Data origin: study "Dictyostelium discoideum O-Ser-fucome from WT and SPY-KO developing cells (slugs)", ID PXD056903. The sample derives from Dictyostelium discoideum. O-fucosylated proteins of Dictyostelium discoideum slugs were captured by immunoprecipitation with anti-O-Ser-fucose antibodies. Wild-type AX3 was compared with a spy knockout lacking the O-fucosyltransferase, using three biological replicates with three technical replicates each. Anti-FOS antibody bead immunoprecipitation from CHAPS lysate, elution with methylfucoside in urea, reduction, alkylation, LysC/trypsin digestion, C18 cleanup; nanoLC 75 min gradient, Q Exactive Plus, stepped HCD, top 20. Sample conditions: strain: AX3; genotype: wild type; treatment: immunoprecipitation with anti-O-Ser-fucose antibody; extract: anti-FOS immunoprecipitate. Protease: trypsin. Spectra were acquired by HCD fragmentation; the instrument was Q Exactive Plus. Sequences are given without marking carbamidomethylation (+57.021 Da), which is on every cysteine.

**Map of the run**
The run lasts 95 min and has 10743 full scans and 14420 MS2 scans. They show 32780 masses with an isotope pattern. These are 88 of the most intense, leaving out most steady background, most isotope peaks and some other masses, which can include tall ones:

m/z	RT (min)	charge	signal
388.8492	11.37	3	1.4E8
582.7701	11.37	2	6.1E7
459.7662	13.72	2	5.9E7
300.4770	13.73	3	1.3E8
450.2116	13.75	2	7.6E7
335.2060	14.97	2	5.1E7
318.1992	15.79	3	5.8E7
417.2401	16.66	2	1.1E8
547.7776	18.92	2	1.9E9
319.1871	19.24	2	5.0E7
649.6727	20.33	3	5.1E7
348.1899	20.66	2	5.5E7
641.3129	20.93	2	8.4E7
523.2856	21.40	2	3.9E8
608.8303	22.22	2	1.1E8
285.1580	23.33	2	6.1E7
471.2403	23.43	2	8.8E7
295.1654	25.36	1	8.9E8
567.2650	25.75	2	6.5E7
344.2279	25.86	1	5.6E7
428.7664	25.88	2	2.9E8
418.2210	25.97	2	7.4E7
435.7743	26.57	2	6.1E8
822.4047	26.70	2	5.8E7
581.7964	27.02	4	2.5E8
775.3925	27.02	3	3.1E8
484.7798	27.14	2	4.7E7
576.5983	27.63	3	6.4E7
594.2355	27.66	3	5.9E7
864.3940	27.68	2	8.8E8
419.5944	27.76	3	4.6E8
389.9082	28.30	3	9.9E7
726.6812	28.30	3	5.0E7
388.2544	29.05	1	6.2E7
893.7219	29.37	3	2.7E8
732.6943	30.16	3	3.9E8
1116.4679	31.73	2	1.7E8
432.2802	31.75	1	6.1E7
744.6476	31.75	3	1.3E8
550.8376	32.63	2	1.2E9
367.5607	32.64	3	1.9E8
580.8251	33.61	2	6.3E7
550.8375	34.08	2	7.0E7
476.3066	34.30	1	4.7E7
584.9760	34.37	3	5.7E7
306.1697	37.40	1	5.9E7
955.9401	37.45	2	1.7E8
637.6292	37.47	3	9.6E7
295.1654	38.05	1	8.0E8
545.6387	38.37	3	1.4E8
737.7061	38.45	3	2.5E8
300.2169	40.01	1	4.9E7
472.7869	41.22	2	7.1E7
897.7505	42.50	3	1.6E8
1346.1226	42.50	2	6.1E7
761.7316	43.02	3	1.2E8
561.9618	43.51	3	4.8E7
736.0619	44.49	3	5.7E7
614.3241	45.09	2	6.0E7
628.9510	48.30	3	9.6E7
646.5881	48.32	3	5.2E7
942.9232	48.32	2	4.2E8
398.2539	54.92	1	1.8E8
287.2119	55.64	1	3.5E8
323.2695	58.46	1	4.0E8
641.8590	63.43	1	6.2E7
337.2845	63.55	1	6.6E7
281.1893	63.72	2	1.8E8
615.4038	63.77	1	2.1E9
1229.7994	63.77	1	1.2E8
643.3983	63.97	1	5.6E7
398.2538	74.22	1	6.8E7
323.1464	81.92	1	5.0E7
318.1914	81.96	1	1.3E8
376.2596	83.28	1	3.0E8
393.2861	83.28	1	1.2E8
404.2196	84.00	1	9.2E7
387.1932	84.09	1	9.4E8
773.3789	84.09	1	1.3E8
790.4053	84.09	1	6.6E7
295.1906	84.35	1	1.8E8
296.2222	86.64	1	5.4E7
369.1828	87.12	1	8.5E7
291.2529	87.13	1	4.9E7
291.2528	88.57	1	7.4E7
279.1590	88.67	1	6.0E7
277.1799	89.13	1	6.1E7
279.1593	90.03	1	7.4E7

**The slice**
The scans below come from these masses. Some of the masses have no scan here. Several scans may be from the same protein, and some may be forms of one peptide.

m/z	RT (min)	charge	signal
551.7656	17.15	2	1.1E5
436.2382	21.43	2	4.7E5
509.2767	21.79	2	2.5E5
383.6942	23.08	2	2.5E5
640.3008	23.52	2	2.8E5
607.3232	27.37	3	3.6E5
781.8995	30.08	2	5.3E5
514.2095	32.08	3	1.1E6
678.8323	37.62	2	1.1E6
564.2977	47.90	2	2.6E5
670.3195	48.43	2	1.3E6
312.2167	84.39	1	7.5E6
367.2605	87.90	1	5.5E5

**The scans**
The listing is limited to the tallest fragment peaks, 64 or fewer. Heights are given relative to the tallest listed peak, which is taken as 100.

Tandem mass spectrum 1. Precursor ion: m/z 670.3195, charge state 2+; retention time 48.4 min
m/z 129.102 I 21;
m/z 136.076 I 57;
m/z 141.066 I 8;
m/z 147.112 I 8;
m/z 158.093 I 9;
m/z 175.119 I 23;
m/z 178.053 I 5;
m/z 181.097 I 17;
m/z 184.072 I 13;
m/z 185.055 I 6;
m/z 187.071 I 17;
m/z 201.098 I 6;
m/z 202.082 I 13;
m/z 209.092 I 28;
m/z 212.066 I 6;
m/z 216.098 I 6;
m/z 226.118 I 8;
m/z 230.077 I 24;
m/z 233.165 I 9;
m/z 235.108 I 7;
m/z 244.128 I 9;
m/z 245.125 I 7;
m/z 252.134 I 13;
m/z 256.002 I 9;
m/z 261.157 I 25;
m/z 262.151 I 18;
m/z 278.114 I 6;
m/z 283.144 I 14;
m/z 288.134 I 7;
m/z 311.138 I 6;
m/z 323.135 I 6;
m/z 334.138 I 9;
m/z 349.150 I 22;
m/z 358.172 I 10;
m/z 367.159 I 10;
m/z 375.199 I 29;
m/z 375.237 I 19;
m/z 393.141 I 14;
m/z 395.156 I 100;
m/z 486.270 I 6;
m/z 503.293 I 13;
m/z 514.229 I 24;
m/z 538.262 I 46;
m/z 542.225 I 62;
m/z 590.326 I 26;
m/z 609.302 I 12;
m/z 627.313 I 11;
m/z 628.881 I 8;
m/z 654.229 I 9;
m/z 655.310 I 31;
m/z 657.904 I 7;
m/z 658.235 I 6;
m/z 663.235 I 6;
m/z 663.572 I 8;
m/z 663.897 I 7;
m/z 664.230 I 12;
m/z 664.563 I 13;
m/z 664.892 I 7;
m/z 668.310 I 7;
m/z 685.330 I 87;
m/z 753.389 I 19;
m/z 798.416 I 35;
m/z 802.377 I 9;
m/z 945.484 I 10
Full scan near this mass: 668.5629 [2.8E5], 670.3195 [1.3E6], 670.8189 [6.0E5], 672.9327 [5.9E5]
Putative peptide: [Gln->pyro-Glu]-QPADFIFYNNK (prob. 99%)
From: cAMP-binding protein 2 (capB, P34122)
Assignments: y1-H2O+ = 129.10 | imm. Y = 136.08 | y1+ = 147.11 | a2+ = 181.10 | AD internal = 187.07 | b2+ = 209.09 | y2-NH3+ = 244.13 | a3+ = 252.13 | y2+ = 261.16 | YN internal = 278.11 | FY-CO internal = 283.14 | FY internal = 311.14 | ADF internal = 334.14 | y3-NH3+ = 358.17 | a4+ = 367.16 | y3+ = 375.20 | b4+ = 395.16 | a5+ = 514.23 | y4+ = 538.26 | b5+ = 542.23 | a6+ = 627.31 | b6+ = 655.31 | y5-NH3+ = 668.31 | y5+ = 685.33 | y6+ = 798.42 | b7+ = 802.38 | y7+ = 945.48

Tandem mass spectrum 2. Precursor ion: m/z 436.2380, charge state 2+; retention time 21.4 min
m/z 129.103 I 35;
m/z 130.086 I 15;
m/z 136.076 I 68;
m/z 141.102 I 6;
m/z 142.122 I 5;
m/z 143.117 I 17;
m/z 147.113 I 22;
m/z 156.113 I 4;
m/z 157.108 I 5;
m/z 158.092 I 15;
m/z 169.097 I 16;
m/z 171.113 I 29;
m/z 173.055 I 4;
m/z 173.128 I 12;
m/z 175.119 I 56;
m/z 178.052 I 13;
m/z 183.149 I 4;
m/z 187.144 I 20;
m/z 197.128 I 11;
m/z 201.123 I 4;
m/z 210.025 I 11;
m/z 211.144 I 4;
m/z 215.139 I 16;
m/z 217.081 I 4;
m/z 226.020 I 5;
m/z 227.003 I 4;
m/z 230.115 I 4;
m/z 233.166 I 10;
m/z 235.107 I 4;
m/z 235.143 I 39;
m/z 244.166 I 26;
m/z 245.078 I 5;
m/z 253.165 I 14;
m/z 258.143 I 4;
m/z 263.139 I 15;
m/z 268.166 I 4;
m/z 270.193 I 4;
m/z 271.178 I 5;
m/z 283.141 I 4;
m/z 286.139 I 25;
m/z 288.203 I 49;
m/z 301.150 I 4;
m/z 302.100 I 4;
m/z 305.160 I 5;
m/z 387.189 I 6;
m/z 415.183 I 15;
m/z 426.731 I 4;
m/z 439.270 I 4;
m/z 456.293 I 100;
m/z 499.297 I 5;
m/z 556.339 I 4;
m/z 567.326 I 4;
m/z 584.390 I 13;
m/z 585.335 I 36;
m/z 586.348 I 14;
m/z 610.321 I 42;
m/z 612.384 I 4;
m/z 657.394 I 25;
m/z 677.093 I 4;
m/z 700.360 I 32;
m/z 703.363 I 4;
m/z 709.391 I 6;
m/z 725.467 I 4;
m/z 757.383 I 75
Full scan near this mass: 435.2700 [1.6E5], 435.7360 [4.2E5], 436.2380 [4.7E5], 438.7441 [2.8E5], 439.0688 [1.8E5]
Putative peptide: LGDEPAIR via the M+1 peak (prob. 99%)
From: Coactosin (DDB_G0277615, Q75JY8)
Assignments: PA-CO internal = 141.10 | a2+ = 143.12 | y1-H2O+ = 157.11 | y1-NH3+ = 158.09 | PA internal = 169.10 | b2+ = 171.11 | GD internal = 173.06 | y1+ = 175.12 | DE-CO internal = 217.08 | DE internal = 245.08 | a3+ = 258.14 | y2-H2O+ = 270.19 | y2-NH3+ = 271.18 | b3+ = 286.14 | y2+ = 288.20 | GDE internal = 302.10 | a4+ = 387.19 | b4+ = 415.18 | precursor-H2O++ = 426.73 | y4-NH3+ = 439.27 | y4+ = 456.29 | y5-H2O+ = 567.33 | y5+ = 585.34 | y6+ = 700.36 | y7+ = 757.38

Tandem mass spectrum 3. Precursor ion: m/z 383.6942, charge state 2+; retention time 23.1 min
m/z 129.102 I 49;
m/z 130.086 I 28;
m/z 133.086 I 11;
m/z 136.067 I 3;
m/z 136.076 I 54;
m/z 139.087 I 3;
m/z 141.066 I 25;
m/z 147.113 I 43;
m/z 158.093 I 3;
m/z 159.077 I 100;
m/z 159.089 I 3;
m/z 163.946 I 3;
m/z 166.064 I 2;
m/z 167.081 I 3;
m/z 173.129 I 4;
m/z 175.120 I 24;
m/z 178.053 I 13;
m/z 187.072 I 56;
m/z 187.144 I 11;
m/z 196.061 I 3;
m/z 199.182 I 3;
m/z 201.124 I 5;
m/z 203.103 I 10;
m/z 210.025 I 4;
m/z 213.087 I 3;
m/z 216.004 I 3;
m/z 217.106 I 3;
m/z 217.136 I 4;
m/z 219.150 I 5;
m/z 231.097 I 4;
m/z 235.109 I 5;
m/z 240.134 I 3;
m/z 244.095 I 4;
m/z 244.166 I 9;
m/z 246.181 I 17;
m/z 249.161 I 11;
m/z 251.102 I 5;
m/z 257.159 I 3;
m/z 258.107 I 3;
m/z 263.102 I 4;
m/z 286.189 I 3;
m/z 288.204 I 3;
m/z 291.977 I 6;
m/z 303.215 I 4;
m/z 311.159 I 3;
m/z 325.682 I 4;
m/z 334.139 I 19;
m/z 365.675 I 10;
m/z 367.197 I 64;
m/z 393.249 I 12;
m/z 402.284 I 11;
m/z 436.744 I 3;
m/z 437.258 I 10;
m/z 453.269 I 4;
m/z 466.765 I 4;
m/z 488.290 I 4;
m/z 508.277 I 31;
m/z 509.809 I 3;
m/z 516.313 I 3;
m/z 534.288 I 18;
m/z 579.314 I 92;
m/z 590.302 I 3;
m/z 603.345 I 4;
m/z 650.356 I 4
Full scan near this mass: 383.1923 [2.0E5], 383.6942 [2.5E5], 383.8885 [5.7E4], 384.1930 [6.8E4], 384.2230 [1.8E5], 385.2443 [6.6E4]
Putative peptide: DAADFVK via the M+1 peak (prob. 99%)
From: Translationally-controlled tumor protein homolog 1 (DDB_G0282853, Q54RX6)
Assignments: y1-H2O+ = 129.10 | y1-NH3+ = 130.09 | y1+ = 147.11 | a2+ = 159.08 | b2+ = 187.07 | DF-CO internal = 235.11 | y2+ = 246.18 | b3+ = 258.11 | DF internal = 263.10 | y6++ = 325.68 | ADF internal = 334.14 | y3+ = 393.25 | y4+ = 508.28 | y5+ = 579.31 | y6+ = 650.36

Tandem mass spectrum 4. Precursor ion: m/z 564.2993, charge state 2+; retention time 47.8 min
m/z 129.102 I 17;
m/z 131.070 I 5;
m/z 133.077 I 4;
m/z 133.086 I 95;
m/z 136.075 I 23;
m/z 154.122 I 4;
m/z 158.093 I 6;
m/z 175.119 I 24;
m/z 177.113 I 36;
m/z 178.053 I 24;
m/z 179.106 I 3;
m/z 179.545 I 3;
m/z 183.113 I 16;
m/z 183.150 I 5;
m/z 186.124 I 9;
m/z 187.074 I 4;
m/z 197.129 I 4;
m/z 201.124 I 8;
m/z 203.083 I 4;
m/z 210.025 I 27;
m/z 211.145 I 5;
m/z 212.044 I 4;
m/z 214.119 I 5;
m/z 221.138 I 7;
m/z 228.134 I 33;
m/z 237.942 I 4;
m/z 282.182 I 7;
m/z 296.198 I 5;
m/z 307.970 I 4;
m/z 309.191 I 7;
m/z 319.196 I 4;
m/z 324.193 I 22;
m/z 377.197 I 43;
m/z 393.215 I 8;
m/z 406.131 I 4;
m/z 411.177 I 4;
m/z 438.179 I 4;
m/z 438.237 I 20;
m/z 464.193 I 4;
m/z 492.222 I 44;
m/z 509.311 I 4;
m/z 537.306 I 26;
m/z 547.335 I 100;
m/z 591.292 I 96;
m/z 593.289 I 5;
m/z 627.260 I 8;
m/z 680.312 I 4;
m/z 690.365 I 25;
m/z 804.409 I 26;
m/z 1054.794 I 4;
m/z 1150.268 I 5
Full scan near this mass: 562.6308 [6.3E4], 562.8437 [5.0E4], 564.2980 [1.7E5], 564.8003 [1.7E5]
Putative peptide: [Gln->pyro-Glu]-QVINVVDAMR (prob. 99%)
From: Translationally-controlled tumor protein homolog 1 (DDB_G0282853, Q54RX6)
Assignments: y1-NH3+ = 158.09 | y1+ = 175.12 | a2+ = 183.11 | NV-CO internal = 186.12 | DA internal = 187.07 | NV internal = 214.12 | IN internal = 228.13 | a3+ = 296.20 | b3+ = 324.19 | y3+ = 377.20 | b4+ = 438.24 | y4+ = 492.22 | a5+ = 509.31 | b5+ = 537.31 | y5+ = 591.29 | y6+ = 690.37 | y7+ = 804.41

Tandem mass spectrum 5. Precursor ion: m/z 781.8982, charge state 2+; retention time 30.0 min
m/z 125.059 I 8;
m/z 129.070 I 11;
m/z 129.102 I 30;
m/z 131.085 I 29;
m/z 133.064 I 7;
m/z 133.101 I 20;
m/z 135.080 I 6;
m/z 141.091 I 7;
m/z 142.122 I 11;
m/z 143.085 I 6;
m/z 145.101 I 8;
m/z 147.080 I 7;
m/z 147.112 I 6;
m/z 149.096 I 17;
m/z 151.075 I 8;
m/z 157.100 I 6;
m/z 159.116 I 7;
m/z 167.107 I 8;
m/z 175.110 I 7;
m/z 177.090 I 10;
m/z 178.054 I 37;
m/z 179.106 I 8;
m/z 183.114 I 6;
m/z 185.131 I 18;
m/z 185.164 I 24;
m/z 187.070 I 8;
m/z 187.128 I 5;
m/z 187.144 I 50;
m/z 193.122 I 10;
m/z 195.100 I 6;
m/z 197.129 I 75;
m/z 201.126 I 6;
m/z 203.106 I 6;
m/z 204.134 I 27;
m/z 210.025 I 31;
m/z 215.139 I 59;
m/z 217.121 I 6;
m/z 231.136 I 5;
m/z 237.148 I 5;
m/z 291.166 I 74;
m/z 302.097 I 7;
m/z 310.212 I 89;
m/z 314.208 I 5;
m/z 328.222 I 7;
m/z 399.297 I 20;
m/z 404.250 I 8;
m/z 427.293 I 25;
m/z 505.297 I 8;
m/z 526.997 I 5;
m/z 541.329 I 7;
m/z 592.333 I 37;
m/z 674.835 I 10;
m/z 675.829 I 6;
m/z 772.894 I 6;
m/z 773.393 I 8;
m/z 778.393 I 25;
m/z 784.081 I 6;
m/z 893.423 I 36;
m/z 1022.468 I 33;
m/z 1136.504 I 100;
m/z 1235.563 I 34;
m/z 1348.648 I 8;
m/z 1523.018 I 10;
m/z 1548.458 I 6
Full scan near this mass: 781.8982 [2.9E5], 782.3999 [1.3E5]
Putative peptide: ITLVNEDGESTISGK (prob. 99%)
From: Glycoprotein 24A (csbA, P16642) (or a close relative)
Assignments: y1-H2O+ = 129.10 | y1+ = 147.11 | GE internal = 187.07 | a2+ = 187.14 | b2-H2O+ = 197.13 | y2+ = 204.13 | b2+ = 215.14 | y3+ = 291.17 | EDG internal = 302.10 | b3-H2O+ = 310.21 | TLV internal = 314.21 | b3+ = 328.22 | a4+ = 399.30 | y4+ = 404.25 | b4+ = 427.29 | y5+ = 505.30 | b5+ = 541.33 | y6+ = 592.33 | y13++ = 674.84 | precursor-H2O++ = 772.89 | precursor-NH3++ = 773.39 | y8+ = 778.39 | y9+ = 893.42 | y10+ = 1022.47 | y11+ = 1136.50 | y12+ = 1235.56 | y13+ = 1348.65

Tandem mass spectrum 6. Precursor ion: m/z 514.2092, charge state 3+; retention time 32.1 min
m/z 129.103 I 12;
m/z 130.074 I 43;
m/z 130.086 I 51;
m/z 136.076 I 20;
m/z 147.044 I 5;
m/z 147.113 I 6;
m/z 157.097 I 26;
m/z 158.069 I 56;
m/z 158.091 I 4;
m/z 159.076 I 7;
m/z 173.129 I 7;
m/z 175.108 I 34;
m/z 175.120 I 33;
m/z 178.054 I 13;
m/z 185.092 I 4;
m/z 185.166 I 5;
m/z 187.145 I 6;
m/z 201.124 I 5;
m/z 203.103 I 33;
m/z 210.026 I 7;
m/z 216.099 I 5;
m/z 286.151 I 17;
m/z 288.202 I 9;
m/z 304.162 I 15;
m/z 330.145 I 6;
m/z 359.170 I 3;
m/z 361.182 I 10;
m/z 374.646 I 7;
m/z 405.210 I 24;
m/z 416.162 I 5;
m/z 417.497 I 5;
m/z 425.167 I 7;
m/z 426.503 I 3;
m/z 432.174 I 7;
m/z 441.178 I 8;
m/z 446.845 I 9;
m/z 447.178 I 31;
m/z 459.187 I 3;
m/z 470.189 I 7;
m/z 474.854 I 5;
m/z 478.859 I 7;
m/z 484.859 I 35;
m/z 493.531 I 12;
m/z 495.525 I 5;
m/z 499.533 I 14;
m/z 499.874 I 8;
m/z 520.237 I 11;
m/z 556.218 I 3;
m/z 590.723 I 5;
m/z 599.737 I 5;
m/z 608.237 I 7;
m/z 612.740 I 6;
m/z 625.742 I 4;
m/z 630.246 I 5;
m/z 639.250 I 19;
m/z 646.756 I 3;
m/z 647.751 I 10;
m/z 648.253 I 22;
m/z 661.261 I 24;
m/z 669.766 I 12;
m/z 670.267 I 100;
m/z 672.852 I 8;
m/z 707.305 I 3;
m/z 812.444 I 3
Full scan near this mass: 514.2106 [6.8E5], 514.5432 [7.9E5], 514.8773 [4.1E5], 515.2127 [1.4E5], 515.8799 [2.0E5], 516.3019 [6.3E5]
Putative peptide: no reliable match

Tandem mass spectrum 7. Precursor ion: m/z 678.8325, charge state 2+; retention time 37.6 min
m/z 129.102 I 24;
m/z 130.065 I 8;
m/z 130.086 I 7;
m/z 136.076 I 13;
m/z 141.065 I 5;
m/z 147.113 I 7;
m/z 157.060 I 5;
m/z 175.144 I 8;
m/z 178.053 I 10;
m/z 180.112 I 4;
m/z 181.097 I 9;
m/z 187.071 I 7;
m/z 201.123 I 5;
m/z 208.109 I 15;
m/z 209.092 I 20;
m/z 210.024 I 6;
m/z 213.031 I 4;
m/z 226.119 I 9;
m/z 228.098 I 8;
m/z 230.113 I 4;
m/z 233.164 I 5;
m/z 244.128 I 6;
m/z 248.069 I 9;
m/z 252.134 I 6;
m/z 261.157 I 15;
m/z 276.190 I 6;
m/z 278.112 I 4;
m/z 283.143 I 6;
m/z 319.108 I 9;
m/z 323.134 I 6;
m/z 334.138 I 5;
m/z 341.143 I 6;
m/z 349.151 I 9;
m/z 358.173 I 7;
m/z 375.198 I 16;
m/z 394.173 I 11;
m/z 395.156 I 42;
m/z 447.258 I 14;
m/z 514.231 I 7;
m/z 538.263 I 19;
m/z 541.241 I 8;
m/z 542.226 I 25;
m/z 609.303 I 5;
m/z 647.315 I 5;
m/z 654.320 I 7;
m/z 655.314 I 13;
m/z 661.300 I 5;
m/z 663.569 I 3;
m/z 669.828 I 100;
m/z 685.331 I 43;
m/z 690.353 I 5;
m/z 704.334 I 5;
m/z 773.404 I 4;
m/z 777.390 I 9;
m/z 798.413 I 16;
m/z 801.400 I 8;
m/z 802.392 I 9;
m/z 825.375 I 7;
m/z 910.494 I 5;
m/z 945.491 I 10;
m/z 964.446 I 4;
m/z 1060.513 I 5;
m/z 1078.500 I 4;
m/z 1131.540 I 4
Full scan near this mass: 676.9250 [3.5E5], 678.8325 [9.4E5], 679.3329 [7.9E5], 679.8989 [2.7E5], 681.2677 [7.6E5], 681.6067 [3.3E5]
Against scan 1, this peptide measures about 17.03 Da heavier. Recurring here: that scan's y1+, y2+, y3+, y4+, y5+, y6+ and y7+. Shifted by that mass: that scan's b2+ to 226.12.
Putative peptide: QPADFIFYNNK (prob. 99%)
From: cAMP-binding protein 2 (capB, P34122)
Assignments: y1-H2O+ = 129.10 | y1-NH3+ = 130.09 | imm. Y = 136.08 | y1+ = 147.11 | AD internal = 187.07 | b2-H2O+ = 208.11 | b2-NH3+ = 209.09 | b2+ = 226.12 | y2-NH3+ = 244.13 | y2+ = 261.16 | YN internal = 278.11 | ADF internal = 334.14 | y3-NH3+ = 358.17 | y3+ = 375.20 | b4-H2O+ = 394.17 | b4-NH3+ = 395.16 | y4+ = 538.26 | b5-H2O+ = 541.24 | b5-NH3+ = 542.23 | b6-H2O+ = 654.32 | b6-NH3+ = 655.31 | precursor-H2O++ = 669.83 | y5+ = 685.33 | y6+ = 798.41 | b7-H2O+ = 801.40 | y7+ = 945.49 | b8-H2O+ = 964.45 | y8+ = 1060.51 | b9-H2O+ = 1078.50 | y9+ = 1131.54

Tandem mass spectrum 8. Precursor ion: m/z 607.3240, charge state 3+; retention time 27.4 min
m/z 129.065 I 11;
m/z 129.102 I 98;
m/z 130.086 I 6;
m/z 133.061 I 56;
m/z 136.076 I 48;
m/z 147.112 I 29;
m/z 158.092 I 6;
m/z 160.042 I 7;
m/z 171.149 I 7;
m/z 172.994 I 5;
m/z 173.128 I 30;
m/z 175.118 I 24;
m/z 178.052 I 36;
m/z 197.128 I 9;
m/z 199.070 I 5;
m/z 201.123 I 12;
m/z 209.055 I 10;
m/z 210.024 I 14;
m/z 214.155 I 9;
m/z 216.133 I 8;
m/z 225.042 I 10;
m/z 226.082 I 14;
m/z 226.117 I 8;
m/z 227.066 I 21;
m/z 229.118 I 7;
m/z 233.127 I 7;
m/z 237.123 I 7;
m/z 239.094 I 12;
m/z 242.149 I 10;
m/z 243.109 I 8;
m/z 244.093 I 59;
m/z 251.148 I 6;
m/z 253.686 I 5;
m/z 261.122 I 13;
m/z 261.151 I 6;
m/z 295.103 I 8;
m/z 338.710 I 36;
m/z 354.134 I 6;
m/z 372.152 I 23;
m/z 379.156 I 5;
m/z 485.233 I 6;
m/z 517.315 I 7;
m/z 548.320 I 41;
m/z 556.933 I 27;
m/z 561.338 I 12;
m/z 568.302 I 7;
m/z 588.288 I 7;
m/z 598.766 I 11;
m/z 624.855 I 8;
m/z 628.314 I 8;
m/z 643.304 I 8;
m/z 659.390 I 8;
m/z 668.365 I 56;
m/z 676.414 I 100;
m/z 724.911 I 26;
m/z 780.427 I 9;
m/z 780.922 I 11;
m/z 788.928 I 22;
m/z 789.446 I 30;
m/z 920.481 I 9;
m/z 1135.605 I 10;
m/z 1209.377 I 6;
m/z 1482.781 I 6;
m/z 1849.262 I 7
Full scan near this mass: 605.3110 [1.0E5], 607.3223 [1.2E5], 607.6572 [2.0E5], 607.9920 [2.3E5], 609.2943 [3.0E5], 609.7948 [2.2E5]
Putative peptide: DQQISLSKEDPYLRK (prob. 99%)
From: cAMP-binding protein 2 (capB, P34122)
Assignments: y1-H2O+ = 129.10 | y1-NH3+ = 130.09 | imm. Y = 136.08 | y1+ = 147.11 | IS-CO internal = 173.13 | IS internal = 201.12 | QI-CO internal = 214.16 | SK internal = 216.13 | b2-H2O+ = 226.08 | b2-NH3+ = 227.07 | PY-CO internal = 233.13 | QI internal = 242.15 | b2+ = 244.09 | PY internal = 261.12 | y5++ = 338.71 | b3-H2O+ = 354.13 | b3+ = 372.15 | b4+ = 485.23 | y9++ = 568.30 | y10++ = 624.86 | y5-NH3+ = 659.39 | y11++ = 668.37 | y5+ = 676.41 | y12++ = 724.91 | y13-NH3++ = 780.43 | y13-NH3++ isotope = 780.92 | y13++ = 788.93 | y7+ = 920.48 | y9+ = 1135.61

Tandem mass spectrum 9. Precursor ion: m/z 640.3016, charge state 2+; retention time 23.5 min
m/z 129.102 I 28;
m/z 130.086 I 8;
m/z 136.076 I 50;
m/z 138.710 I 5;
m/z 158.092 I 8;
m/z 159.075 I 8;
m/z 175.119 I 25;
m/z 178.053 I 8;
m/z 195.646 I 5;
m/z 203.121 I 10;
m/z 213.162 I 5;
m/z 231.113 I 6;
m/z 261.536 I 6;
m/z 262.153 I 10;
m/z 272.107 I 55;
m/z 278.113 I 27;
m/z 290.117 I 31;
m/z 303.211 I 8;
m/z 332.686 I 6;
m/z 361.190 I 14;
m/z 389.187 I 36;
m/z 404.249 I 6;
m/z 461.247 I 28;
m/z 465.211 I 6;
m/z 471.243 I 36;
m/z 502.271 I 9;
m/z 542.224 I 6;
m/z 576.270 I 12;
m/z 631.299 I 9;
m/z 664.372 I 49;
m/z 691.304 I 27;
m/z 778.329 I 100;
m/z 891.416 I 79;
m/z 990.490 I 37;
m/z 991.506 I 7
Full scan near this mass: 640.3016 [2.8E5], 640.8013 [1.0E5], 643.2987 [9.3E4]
Putative peptide: ASMVLSDDAQSR (prob. 99%)
From: Coactosin (DDB_G0277615, Q75JY8)
Assignments: y1-NH3+ = 158.09 | b2+ = 159.08 | y1+ = 175.12 | VL internal = 213.16 | y2+ = 262.15 | b3-H2O+ = 272.11 | b3+ = 290.12 | a4+ = 361.19 | b4+ = 389.19 | y4+ = 461.25 | b5+ = 502.27 | y5+ = 576.27 | precursor-H2O++ = 631.30 | y6+ = 691.30 | y7+ = 778.33 | y8+ = 891.42 | y9+ = 990.49

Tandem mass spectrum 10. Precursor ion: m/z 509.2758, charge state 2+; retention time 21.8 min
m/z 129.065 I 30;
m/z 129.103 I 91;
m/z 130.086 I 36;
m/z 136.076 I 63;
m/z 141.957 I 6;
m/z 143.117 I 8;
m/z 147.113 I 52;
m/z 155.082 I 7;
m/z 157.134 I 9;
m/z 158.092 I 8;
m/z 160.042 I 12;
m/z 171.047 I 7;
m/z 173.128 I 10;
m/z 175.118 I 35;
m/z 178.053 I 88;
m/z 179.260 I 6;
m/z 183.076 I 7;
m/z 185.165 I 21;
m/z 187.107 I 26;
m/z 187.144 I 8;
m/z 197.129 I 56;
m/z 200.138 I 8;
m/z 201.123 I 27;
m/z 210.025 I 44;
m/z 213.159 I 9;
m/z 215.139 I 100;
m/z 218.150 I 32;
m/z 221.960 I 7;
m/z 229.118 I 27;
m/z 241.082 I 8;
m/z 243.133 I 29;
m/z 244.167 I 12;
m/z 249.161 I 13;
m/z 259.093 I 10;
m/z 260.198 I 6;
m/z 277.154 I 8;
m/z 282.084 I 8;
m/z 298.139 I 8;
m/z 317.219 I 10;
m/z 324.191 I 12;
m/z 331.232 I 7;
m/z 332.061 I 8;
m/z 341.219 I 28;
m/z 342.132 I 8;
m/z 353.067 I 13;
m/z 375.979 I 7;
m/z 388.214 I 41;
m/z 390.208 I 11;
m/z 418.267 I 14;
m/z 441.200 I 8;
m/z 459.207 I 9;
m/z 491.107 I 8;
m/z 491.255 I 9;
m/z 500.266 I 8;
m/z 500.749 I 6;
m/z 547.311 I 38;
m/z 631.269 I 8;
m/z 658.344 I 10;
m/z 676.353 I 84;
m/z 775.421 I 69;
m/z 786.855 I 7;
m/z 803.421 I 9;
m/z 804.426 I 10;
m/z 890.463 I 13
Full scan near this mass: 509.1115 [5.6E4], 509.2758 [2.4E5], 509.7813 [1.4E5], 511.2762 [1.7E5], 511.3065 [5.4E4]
Putative peptide: EIVEETVAK (prob. 99%)
From: Coactosin (DDB_G0277615, Q75JY8)
Assignments: y1-H2O+ = 129.10 | y1-NH3+ = 130.09 | y1+ = 147.11 | IV-CO internal = 185.17 | y2-H2O+ = 200.14 | y2-NH3+ = 201.12 | IV internal = 213.16 | a2+ = 215.14 | y2+ = 218.15 | VE internal = 229.12 | EE-H2O internal = 241.08 | b2+ = 243.13 | EE internal = 259.09 | y3+ = 317.22 | b3-H2O+ = 324.19 | y7++ = 388.21 | y4+ = 418.27 | VEET internal = 459.21 | y5+ = 547.31 | y6-H2O+ = 658.34 | y6+ = 676.35 | y7+ = 775.42

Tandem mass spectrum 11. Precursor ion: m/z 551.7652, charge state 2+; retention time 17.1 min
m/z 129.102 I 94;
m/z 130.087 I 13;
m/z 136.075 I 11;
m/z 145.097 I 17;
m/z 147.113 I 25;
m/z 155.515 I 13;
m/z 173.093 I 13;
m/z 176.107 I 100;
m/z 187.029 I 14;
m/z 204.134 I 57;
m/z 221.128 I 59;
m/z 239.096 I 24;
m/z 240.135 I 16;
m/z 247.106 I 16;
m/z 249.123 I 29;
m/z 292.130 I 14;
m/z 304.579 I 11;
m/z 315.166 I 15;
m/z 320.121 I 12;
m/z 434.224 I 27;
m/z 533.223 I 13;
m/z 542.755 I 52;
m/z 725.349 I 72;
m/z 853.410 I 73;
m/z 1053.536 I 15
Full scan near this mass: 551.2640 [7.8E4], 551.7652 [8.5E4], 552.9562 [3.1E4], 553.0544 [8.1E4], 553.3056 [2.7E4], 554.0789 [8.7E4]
Putative peptide: FTQYQTEGK via the M+1 peak (prob. 99%)
From: Glycoprotein 24A (csbA, P16642)
Assignments: y1-H2O+ = 129.10 | y1-NH3+ = 130.09 | imm. Y = 136.08 | y1+ = 147.11 | y2+ = 204.13 | a2+ = 221.13 | b2+ = 249.12 | QY internal = 292.13 | y3-H2O+ = 315.17 | y4+ = 434.22 | precursor-NH3++ = 542.76 | y6+ = 725.35 | y7+ = 853.41

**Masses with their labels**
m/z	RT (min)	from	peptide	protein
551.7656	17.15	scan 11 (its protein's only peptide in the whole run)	FTQYQTEGK via the M+1 peak	csbA (rests on one peptide)
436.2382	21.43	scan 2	LGDEPAIR via the M+1 peak	Coactosin (Q75JY8)
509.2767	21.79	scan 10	EIVEETVAK	Coactosin (Q75JY8)
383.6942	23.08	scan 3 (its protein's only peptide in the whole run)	DAADFVK via the M+1 peak	DDB_G0282853 (rests on one peptide)
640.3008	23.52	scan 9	ASMVLSDDAQSR	Coactosin (Q75JY8)
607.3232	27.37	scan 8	DQQISLSKEDPYLRK	capB
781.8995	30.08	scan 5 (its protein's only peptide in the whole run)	ITLVNEDGESTISGK	csbA (or a close relative) (rests on one peptide)
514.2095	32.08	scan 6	unknown	-
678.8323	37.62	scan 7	QPADFIFYNNK	capB
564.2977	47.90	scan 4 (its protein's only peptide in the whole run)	[Gln->pyro-Glu]-QVINVVDAMR	DDB_G0282853 (rests on one peptide)
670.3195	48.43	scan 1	[Gln->pyro-Glu]-QPADFIFYNNK	capB
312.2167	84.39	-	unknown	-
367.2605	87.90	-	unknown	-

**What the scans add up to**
- Scans 1, 7 and 8: 2 peptides of cAMP-binding protein 2 (capB, P34122). These scans cover residues 100-114 and 148-158 of its 287 residues.
- Scans 2, 9 and 10: 3 peptides of Coactosin (DDB_G0277615, Q75JY8). These scans cover residues 186-193, 309-317 and 322-333 of its 522 residues.
- Scans 3 and 4: 2 peptides of Translationally-controlled tumor protein homolog 1 (DDB_G0282853, Q54RX6). These scans cover residues 70-79 and 119-125 of its 174 residues.
- Scans 5 and 11: 2 peptides of Glycoprotein 24A (csbA, P16642). These scans cover residues 6-20 and 38-46 of its 102 residues. 1 of the peptides could also come from a close relative.